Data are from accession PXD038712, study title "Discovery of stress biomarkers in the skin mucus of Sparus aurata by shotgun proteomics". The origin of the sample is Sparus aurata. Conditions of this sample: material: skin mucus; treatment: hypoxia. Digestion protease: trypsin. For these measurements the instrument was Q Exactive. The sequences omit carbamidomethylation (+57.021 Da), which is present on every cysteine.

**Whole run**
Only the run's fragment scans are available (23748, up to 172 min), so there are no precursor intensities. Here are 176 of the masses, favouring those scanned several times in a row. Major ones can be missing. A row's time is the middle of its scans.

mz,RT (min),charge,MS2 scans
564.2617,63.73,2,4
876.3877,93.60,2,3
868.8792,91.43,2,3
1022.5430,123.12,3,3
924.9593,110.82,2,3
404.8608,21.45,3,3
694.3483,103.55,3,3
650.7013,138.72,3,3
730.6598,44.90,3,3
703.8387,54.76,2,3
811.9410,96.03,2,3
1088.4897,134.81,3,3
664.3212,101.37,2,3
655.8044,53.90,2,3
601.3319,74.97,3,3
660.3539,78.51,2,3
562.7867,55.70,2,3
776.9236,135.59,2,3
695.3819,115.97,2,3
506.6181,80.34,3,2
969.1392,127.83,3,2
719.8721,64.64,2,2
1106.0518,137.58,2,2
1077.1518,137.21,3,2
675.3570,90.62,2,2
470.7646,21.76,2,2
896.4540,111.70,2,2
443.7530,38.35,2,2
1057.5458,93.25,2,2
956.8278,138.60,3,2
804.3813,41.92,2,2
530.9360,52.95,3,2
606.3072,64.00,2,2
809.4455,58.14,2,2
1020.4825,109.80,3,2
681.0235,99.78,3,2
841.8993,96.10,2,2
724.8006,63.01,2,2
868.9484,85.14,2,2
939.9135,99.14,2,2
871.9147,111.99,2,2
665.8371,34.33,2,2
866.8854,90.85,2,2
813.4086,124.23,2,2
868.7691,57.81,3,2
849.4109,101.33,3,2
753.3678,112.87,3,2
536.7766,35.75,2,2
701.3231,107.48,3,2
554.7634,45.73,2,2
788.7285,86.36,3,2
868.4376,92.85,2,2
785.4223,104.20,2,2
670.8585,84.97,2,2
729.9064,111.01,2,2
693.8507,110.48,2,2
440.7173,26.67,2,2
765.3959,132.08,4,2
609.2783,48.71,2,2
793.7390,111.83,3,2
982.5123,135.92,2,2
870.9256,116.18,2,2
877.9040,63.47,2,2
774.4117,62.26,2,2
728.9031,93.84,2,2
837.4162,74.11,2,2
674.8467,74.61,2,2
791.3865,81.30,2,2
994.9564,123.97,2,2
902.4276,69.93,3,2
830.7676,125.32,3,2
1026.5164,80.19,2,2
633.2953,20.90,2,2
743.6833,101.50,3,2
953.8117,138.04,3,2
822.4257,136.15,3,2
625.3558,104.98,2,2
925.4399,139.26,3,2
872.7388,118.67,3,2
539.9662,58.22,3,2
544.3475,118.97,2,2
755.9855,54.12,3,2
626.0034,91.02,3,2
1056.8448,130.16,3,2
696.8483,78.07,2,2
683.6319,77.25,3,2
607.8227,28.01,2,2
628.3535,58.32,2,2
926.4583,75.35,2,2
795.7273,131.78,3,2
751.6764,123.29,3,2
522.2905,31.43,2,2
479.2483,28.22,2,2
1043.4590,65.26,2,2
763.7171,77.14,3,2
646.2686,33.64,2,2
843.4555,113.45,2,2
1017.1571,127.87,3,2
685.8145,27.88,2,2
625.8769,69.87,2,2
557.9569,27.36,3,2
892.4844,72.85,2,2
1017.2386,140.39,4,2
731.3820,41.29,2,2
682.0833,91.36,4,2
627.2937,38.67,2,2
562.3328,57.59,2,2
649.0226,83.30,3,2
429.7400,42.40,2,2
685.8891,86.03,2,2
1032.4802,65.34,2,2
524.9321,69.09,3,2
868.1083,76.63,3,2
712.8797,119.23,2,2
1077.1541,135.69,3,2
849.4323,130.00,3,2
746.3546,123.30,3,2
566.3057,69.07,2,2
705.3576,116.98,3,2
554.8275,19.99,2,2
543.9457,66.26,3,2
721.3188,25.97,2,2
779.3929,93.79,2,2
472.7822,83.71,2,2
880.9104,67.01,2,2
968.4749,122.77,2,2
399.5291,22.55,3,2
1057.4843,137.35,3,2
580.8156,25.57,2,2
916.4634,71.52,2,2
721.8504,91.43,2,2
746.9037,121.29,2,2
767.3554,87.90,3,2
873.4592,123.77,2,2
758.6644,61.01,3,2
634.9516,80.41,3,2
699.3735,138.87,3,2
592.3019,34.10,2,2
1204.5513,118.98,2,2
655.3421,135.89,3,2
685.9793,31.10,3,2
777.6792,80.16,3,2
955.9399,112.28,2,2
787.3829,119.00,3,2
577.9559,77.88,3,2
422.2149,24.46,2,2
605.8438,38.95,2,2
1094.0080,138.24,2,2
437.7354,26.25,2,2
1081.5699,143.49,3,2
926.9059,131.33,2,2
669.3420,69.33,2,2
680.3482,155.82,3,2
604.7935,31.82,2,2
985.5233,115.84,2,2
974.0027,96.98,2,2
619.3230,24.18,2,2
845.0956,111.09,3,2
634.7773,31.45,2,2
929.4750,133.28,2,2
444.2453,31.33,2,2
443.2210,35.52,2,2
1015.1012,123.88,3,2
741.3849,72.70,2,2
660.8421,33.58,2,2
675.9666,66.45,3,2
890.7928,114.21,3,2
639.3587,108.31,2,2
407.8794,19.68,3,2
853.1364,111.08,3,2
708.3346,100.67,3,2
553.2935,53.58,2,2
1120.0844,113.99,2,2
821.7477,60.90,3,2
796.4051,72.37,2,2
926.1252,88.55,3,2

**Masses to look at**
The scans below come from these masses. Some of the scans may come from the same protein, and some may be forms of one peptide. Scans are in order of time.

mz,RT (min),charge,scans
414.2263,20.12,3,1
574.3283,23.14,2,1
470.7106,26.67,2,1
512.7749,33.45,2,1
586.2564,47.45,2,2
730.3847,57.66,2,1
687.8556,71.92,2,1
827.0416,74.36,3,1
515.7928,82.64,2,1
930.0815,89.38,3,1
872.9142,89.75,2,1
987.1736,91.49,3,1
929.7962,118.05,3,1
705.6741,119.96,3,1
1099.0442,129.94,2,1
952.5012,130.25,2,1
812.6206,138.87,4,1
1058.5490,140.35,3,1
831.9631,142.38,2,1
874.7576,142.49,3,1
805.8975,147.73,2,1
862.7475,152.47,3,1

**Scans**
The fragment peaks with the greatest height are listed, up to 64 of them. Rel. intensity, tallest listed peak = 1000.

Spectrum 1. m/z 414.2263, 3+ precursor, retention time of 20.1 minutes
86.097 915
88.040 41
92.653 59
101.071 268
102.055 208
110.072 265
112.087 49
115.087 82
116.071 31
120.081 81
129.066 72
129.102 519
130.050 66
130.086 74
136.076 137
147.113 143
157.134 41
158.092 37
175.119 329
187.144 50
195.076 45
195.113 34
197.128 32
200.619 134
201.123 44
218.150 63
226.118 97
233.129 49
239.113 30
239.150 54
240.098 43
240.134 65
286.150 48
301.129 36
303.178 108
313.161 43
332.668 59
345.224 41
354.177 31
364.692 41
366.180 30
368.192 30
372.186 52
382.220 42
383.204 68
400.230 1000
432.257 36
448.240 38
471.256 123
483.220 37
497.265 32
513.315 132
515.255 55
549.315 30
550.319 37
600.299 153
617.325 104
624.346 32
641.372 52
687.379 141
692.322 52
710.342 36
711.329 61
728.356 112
Candidates:
#1 KQDVEQLPQR [99%]
Peak labels: 175.119 is y1 +R | 303.178 is y2 +Q | 400.230 is y3 +P | 200.619 is y3^2 | 513.315 is y4 +L | 641.372 is y5 +Q | 372.186 is b3 +KQD | 471.256 is b4 +V | 600.299 is b5 +E | 728.356 is b6 +Q | 158.092 is y1-NH3 | 286.150 is y2-NH3 | 382.220 is y3-H2O | 383.204 is y3-NH3 | 624.346 is y5-NH3 | 239.150 is b2-H2O | 240.134 is b2-NH3 | 120.081 is b2-H2O^2 | 354.177 is b3-H2O | 710.342 is b6-H2O | 711.329 is b6-NH3 | 226.118 is internal-PQ | 86.097 is Imm-L/I | 88.040 is Imm-D | 101.071 is Imm-Q | 102.055 is Imm-E | 112.087 is Imm-R-NH3

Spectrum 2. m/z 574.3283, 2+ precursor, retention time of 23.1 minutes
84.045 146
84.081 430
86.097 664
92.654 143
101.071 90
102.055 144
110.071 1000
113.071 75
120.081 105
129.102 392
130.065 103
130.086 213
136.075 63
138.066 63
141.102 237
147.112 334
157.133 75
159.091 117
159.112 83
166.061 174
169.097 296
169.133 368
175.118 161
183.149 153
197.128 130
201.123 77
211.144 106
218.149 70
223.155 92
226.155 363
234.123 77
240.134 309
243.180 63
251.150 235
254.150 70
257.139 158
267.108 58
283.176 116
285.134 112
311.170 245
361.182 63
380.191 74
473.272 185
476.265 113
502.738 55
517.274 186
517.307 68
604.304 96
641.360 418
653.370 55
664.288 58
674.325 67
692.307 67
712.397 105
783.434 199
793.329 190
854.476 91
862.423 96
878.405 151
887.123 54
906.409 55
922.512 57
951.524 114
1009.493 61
Candidates:
#1 PVPAAAPAPTGAK [99%]
Peak labels: 147.112 is y1 +K | 218.149 is y2 +A | 473.272 is y5 +PTG | 641.360 is y7 +PA | 712.397 is y8 +A | 783.434 is y9 +A | 854.476 is y10 +A | 951.524 is y11 +P | 476.265 is y11^2 | 197.128 is b2 +PV | 129.102 is y1-H2O | 130.086 is y1-NH3 | 201.123 is y2-NH3 | 169.133 is a2 | 240.134 is internal-PAA | 311.170 is internal-PAAA | 84.081 is Imm-K-NH3

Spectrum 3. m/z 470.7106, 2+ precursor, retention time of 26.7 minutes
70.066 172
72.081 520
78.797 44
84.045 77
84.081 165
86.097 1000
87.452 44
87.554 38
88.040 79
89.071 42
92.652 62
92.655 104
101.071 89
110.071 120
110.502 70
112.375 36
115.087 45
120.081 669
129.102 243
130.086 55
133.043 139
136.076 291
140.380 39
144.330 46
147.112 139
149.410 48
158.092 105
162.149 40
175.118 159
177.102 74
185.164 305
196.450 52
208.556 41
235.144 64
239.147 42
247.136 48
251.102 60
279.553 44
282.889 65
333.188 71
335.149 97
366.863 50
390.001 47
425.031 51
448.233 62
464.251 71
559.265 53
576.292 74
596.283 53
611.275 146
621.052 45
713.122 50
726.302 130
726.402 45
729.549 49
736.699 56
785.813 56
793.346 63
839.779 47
Candidates:
#1 FGCQICR [98%]
Peak labels: 175.118 is y1 +R | 335.149 is y2 +C | 448.233 is y3 +I | 576.292 is y4 +Q | 793.346 is y6 +GC | 158.092 is y1-NH3 | 559.265 is y4-NH3 | 177.102 is a2 | 84.045 is Imm-Q-NH3 | 86.097 is Imm-L/I | 101.071 is Imm-Q | 120.081 is Imm-F | 133.043 is Imm-C(cam)

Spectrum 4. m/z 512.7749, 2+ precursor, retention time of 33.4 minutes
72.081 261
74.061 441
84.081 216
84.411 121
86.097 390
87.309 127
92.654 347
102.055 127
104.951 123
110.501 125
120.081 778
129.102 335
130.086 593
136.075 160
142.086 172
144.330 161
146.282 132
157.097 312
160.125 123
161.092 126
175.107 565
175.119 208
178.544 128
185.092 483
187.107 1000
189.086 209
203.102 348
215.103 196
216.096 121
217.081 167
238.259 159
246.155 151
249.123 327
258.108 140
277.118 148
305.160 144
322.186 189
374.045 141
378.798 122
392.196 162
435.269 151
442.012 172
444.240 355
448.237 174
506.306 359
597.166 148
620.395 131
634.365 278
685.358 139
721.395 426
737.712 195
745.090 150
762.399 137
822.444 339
Candidates:
#1 TTTSQAIFR [99%]
Peak labels: 175.119 is y1 +R | 322.186 is y2 +F | 435.269 is y3 +I | 506.306 is y4 +A | 634.365 is y5 +Q | 721.395 is y6 +S | 822.444 is y7 +T | 203.102 is b2 +TT | 305.160 is y2-NH3 | 185.092 is b2-H2O | 74.061 is a1 | 175.107 is a2 | 86.097 is Imm-L/I | 120.081 is Imm-F

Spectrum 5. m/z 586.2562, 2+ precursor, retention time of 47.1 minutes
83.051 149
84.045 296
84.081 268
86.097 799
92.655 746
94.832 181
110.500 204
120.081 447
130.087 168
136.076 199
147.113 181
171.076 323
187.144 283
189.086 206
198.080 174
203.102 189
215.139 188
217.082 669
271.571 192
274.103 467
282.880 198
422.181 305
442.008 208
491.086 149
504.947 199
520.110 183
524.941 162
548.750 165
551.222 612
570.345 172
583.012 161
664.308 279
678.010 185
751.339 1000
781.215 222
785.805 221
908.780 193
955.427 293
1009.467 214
Candidates:
#1 TDGFSIESCR [80%]
#2 TDGFSLESCR [15%]
Peak labels (top candidate): 422.181 is y3 +SCR | 551.222 is y4 +E | 664.308 is y5 +I | 751.339 is y6 +S | 955.427 is y8 +GF | 217.082 is b2 +TD | 274.103 is b3 +G | 189.086 is a2 | 84.045 is Imm-E-H2O | 86.097 is Imm-L/I | 120.081 is Imm-F

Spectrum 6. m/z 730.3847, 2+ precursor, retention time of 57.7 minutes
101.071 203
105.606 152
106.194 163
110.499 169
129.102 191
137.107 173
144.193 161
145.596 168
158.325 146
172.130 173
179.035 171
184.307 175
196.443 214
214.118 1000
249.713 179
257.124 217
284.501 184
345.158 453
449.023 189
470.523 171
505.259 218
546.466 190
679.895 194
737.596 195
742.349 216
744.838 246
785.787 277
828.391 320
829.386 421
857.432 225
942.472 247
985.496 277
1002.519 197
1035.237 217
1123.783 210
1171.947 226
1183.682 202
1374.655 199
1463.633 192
Candidates:
#1 VNMLQQQLTQEK [90%]
Peak labels: 505.259 is y4 | 1002.519 is y8 | 214.118 is b2 +VN | 345.158 is b3 +M | 129.102 is y1-H2O | 857.432 is y7-NH3 | 985.496 is y8-NH3 | 101.071 is Imm-Q

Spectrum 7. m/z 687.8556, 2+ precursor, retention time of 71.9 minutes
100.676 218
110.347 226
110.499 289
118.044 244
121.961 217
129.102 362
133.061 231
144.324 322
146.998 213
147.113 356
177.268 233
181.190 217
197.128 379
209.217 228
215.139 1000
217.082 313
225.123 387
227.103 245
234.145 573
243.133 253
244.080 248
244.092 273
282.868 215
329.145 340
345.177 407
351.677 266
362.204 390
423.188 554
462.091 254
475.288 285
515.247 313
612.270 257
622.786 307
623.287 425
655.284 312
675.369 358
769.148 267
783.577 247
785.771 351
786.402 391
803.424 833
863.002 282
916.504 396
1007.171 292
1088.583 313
Candidates:
#1 ELDTIQEAIQSK [90%]
Peak labels: 147.113 is y1 +K | 234.145 is y2 +S | 362.204 is y3 +Q | 475.288 is y4 +I | 675.369 is y6 +EA | 803.424 is y7 +Q | 916.504 is y8 +I | 243.133 is b2 +EL | 129.102 is y1-H2O | 345.177 is y3-NH3 | 786.402 is y7-NH3 | 225.123 is b2-H2O | 215.139 is a2 | 329.145 is internal-QEA

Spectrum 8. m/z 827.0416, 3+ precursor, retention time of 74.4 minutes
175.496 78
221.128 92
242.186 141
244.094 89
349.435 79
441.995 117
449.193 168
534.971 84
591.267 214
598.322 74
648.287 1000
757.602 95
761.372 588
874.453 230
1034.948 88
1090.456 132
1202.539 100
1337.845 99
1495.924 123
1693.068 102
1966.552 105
Candidates:
#1 LKPDGSSCEDINECLLGAANCR [90%]
Peak labels: 449.193 is y3 +NCR | 591.267 is y5 +AA | 648.287 is y6 +G | 761.372 is y7 +L | 874.453 is y8 +L | 242.186 is b2 +LK | 598.322 is b6 | 1202.539 is b11 | 244.094 is internal-NE

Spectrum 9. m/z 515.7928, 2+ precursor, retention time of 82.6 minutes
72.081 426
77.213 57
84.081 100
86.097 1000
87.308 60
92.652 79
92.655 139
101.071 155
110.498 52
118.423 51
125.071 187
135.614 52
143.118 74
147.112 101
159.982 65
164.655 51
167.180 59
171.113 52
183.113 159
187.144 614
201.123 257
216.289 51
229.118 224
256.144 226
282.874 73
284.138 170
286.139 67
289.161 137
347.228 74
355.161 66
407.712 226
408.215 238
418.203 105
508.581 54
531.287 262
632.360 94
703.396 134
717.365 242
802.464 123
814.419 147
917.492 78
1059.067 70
Candidates:
#1 LDVADLGSIK [99%]
Peak labels: 147.112 is y1 +K | 347.228 is y3 +SI | 632.360 is y6 +DLG | 703.396 is y7 +A | 802.464 is y8 +V | 917.492 is y9 +D | 229.118 is b2 +LD | 201.123 is a2 | 286.139 is internal-DVA | 72.081 is Imm-V | 84.081 is Imm-K-NH3 | 86.097 is Imm-L/I
Probably mixed in: TIPWLENR (2+, m/z 514.78): 289.161 is y2 | 418.203 is y3 | 531.287 is y4 | 717.365 is y5 | 814.419 is y6

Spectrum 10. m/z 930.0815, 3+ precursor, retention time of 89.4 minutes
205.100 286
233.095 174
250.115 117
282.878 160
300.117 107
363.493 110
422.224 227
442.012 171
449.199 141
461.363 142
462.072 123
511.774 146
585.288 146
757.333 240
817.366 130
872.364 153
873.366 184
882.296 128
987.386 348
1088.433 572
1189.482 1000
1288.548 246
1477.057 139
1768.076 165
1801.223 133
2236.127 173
Candidates: unknown

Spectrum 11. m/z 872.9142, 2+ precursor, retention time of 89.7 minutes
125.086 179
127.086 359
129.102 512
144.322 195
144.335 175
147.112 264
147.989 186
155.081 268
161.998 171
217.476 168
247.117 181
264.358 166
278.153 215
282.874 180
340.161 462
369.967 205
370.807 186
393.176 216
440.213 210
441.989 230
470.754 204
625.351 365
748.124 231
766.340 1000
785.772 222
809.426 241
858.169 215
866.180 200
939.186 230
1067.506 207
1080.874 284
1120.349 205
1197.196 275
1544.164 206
Candidates:
#1 GPANPNVESIPFEDMK [90%]
Peak labels: 147.112 is y1 +K | 278.153 is y2 +M | 393.176 is y3 +D | 766.340 is y6 +PFE | 155.081 is b2 +GP | 340.161 is b4 +AN | 129.102 is y1-H2O | 127.086 is a2 | 440.213 is internal-PNVE

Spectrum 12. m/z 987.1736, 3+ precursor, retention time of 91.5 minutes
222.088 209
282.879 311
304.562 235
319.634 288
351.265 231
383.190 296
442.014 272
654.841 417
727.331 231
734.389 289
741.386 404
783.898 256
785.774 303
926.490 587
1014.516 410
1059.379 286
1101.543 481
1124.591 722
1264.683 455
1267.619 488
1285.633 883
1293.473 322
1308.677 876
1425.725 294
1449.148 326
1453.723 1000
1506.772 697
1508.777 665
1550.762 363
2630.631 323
Candidates:
#1 RGTLDQLTESPSPAPTPSPTPVEELSPR [90%]
Peak labels: 926.490 is y8 | 1124.591 is y10 +PT | 1308.677 is y12 +PS | 654.841 is y12^2 | 1506.772 is y14 +PT | 1014.516 is b9 | 1101.543 is b10 +S | 1285.633 is b12 +PS | 1453.723 is b14 +PA | 1550.762 is b15 +P | 1267.619 is b12-H2O | 1425.725 is a14 | 383.190 is internal-PTPS

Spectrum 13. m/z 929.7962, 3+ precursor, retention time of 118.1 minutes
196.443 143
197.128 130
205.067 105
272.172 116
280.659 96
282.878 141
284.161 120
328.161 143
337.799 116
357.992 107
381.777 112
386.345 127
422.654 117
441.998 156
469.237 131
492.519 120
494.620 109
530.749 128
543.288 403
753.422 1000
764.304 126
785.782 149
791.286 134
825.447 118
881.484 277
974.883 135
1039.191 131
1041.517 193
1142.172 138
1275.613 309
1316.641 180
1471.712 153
Candidates:
#1 AAANPSSGLSPLYSPVSFCGAPLGPNQK [90%]
Peak labels: 543.288 is y5 | 753.422 is y7 +PL | 881.484 is y9 +GA | 1041.517 is y10 +C | 1275.613 is y12 +SF | 1471.712 is y14 +PV | 328.161 is b4 | 1316.641 is b14 | 469.237 is y4-NH3 | 197.128 is internal-PV | 284.161 is internal-SPV

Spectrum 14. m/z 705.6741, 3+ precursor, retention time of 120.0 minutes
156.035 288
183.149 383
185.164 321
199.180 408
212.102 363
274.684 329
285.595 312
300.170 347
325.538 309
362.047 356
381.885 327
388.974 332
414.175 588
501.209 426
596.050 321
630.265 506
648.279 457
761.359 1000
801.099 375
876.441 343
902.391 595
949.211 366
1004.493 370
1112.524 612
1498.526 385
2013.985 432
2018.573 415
Candidates:
#1 (ac)-AYHSFLLEPISCHAWNK [90%]
Peak labels: 902.391 is y7 | 1112.524 is y9 +PI | 414.175 is b3 +(ac)-AYH | 501.209 is b4 +S | 648.279 is b5 +F | 761.359 is b6 +L | 630.265 is b5-H2O

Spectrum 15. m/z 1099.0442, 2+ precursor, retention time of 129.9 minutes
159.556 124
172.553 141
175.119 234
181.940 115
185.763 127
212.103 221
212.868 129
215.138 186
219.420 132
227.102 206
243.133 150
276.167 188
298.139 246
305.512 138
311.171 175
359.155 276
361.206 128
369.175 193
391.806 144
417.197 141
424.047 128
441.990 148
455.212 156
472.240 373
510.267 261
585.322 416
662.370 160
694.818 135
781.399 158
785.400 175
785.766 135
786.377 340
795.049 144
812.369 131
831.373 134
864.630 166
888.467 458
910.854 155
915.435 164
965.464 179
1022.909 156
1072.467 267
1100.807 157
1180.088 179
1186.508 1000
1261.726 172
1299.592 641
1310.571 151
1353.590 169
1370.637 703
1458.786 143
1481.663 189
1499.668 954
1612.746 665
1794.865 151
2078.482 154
Candidates:
#1 ITEQLIEAINNGDFEAYTR [99%]
Peak labels: 175.119 is y1 +R | 276.167 is y2 +T | 510.267 is y4 +AY | 786.377 is y6 +FE | 1072.467 is y9 +NGD | 1186.508 is y10 +N | 1299.592 is y11 +I | 1370.637 is y12 +A | 1499.668 is y13 +E | 1612.746 is y14 +I | 215.138 is b2 +IT | 472.240 is b4 +EQ | 585.322 is b5 +L | 1353.590 is y12-NH3 | 1481.663 is y13-H2O | 455.212 is b4-NH3 | 243.133 is internal-IE | 359.155 is internal-TEQ

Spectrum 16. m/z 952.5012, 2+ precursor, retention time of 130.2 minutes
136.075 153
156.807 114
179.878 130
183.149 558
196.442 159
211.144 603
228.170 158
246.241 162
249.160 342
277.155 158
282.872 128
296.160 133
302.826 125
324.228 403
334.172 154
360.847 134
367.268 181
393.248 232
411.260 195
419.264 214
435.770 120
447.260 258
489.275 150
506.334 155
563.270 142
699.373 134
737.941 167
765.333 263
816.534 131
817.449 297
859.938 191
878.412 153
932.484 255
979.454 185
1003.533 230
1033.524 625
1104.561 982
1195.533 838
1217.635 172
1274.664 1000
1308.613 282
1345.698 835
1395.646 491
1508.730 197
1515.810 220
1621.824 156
Candidates:
#1 LAPLLSLSETLSDEDATK via the M+1 peak [99%]
Peak labels: 563.270 is y5 | 765.333 is y7 +SD | 878.412 is y8 +L | 979.454 is y9 +T | 1195.533 is y11 +SE | 1308.613 is y12 +L | 1395.646 is y13 +S | 1508.730 is y14 +L | 1621.824 is y15 +L | 859.938 is y16^2 +P | 324.228 is internal-PLL | 411.260 is internal-PLLS

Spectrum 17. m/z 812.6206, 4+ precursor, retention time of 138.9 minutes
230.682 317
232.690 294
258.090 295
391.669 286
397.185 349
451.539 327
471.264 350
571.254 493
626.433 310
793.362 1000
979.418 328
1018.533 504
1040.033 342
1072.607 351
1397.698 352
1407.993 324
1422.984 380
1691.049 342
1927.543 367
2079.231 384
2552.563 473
Candidates: unknown

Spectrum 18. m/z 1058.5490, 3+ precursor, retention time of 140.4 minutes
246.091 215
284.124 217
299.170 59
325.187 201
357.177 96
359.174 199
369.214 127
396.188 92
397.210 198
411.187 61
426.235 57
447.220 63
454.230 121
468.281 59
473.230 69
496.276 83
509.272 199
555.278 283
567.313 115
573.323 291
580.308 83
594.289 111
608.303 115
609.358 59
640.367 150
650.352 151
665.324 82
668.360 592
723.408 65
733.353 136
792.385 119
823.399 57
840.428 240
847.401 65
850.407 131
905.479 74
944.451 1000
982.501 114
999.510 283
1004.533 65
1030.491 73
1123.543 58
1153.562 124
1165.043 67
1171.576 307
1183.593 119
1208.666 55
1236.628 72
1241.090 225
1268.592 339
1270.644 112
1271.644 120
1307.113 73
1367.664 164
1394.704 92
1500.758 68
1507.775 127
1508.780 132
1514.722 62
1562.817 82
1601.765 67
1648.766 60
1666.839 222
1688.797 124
Candidates:
#1 TPINEIPYAPSPNLPADLVLNPNCPLSEK [90%]
Peak labels: 573.323 is y5 | 733.353 is y6 +C | 847.401 is y7 +N | 944.451 is y8 +P | 1171.576 is y10 +LN | 1270.644 is y11 +V | 1666.839 is y15 | 426.235 is b4 | 555.278 is b5 +E | 668.360 is b6 +I | 999.510 is b9 +PYA | 1183.593 is b11 +PS | 1394.704 is b13 +PN | 1507.775 is b14 +L | 1153.562 is y10-H2O | 650.352 is b6-H2O | 982.501 is b9-NH3 | 640.367 is a6 | 284.124 is internal-PAD | 325.187 is internal-PIN | 357.177 is internal-INE | 396.188 is internal-PSPN | 397.210 is internal-LPAD | 454.230 is internal-PINE | 496.276 is internal-PADLV | 509.272 is internal-PSPNL | 567.313 is internal-PINEI | 608.303 is internal-PNLPAD | 609.358 is internal-PADLVL | 1271.644 is y11+i | 1508.780 is b14+i

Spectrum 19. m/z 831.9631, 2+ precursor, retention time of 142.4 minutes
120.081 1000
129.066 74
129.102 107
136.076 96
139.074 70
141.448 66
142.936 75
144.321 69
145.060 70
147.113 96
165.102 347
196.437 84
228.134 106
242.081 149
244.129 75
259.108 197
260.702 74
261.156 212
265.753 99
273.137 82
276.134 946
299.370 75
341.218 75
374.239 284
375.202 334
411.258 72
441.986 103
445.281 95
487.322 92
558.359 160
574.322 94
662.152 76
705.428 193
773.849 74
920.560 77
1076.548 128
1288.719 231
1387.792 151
Candidates:
#1 FQVLNNEIFAILNK [99%]
Peak labels: 147.113 is y1 +K | 261.156 is y2 +N | 374.239 is y3 +L | 487.322 is y4 +I | 558.359 is y5 +A | 705.428 is y6 +F | 1288.719 is y11 | 1387.792 is y12 +V | 276.134 is b2 +FQ | 375.202 is b3 +V | 129.102 is y1-H2O | 244.129 is y2-NH3 | 259.108 is b2-NH3 | 228.134 is internal-QV | 341.218 is internal-QVL | 445.281 is internal-IFAI | 120.081 is Imm-F

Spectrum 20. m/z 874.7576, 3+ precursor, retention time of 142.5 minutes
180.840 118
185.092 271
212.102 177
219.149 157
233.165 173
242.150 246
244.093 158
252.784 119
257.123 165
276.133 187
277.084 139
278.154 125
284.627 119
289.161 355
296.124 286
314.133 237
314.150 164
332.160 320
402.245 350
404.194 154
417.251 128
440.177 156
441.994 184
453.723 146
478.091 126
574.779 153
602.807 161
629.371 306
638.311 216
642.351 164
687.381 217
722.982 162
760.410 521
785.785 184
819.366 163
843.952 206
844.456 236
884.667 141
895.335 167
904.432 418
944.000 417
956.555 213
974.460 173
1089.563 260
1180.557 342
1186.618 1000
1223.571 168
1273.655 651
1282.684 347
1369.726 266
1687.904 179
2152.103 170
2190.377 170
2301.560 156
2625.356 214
Candidates:
#1 VFQQLAGDDM(ox)EVSPSELMNILNR [90%]
Peak labels: 289.161 is y2 +NR | 402.245 is y3 +L | 629.371 is y5 +NI | 760.410 is y6 +M | 1089.563 is y9 +SEL | 1186.618 is y10 +P | 1273.655 is y11 +S | 687.381 is b6 | 974.460 is b9 +GDD | 219.149 is a2 | 242.150 is internal-LAG | 244.093 is internal-AGD | 296.124 is internal-PSE-H2O | 314.133 is internal-PSE | 404.194 is internal-FQQ

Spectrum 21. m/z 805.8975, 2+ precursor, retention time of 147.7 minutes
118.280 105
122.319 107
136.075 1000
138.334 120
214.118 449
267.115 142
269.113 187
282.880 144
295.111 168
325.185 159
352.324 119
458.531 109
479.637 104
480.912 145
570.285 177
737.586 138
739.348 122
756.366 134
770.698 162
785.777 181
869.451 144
Candidates:
#1 VNVQEWLQLTMYS [90%]
Peak labels: 269.113 is y2 +YS | 214.118 is b2 +VN | 570.285 is b5 +VQE | 756.366 is b6 +W | 869.451 is b7 +L | 267.115 is internal-MY-CO | 295.111 is internal-MY | 136.075 is Imm-Y

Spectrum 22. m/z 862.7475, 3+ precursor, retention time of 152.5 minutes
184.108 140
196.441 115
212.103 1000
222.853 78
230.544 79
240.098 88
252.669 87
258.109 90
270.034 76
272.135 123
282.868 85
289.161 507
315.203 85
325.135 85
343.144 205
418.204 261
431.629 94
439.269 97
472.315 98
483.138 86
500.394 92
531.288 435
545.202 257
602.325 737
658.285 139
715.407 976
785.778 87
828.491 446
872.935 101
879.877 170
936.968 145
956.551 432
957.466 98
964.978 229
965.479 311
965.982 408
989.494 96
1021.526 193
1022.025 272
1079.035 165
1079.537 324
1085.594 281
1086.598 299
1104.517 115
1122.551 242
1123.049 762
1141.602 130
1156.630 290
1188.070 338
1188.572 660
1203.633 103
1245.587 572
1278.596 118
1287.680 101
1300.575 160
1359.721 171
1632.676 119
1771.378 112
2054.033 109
Candidates:
#1 SNM(ox)SDLGQSLYAM(ox)AEQLIALENR [90%]
Peak labels: 289.161 is y2 +NR | 418.204 is y3 +E | 531.288 is y4 +L | 602.325 is y5 +A | 715.407 is y6 +I | 828.491 is y7 +L | 956.551 is y8 +Q | 1085.594 is y9 +E | 1156.630 is y10 +A | 272.135 is y2-NH3 | 1086.598 is y9+i

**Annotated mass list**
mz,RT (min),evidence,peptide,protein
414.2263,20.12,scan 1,KQDVEQLPQR,NADPH oxidase activator 1 (A0A671WS66)
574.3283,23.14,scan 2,PVPAAAPAPTGAK,WDR11
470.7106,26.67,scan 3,FGCQICR,prxl2b
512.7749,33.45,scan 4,TTTSQAIFR,DARS1
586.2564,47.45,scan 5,TDGFSIESCR (I or L uncertain),capns1a
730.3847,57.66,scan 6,VNMLQQQLTQEK,UACA
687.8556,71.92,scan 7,ELDTIQEAIQSK,UACA
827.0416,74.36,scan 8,LKPDGSSCEDINECLLGAANCR,FBLN1
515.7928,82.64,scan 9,LDVADLGSIK,C-factor-like (A0A671YXM1)
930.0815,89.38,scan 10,not assigned,-
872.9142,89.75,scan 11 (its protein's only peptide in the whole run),GPANPNVESIPFEDMK,ppp4r2b (rests on one peptide)
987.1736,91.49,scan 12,RGTLDQLTESPSPAPTPSPTPVEELSPR,SCRIB
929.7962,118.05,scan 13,AAANPSSGLSPLYSPVSFCGAPLGPNQK,WDR11
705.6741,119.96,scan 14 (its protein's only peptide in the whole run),(ac)-AYHSFLLEPISCHAWNK,ARPC1B (rests on one peptide)
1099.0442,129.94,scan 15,ITEQLIEAINNGDFEAYTR,camk2g
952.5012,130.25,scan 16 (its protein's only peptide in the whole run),LAPLLSLSETLSDEDATK via the M+1 peak,SRRT (rests on one peptide)
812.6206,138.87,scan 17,not assigned,-
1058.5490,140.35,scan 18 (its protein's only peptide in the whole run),TPINEIPYAPSPNLPADLVLNPNCPLSEK,MAP3K6 (rests on one peptide)
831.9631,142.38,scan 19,FQVLNNEIFAILNK,CYFIP1
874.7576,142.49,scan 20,VFQQLAGDDM(ox)EVSPSELMNILNR,capns1a
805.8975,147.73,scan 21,VNVQEWLQLTMYS,capns1a
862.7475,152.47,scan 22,SNM(ox)SDLGQSLYAM(ox)AEQLIALENR,Complement C1q-like protein 4 (A0A671VUP3)

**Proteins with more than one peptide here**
- Scans 2 and 13: 2 peptides of WD repeat-containing protein 11 (WDR11, A0A671XGM0). These scans cover residues 215-227 and 394-421 of its 1243 residues.
- Scans 5, 20 and 21: 3 peptides of Calpain small 1a (capns1a, U5YQT2). These scans cover residues 52-74, 84-93 and 204-216 of its 216 residues.
- Scans 6 and 7: 2 peptides of Uveal autoantigen with coiled-coil domains and ankyrin repeats (UACA, A0A671TN14). These scans cover residues 335-346 and 963-974 of its 1409 residues.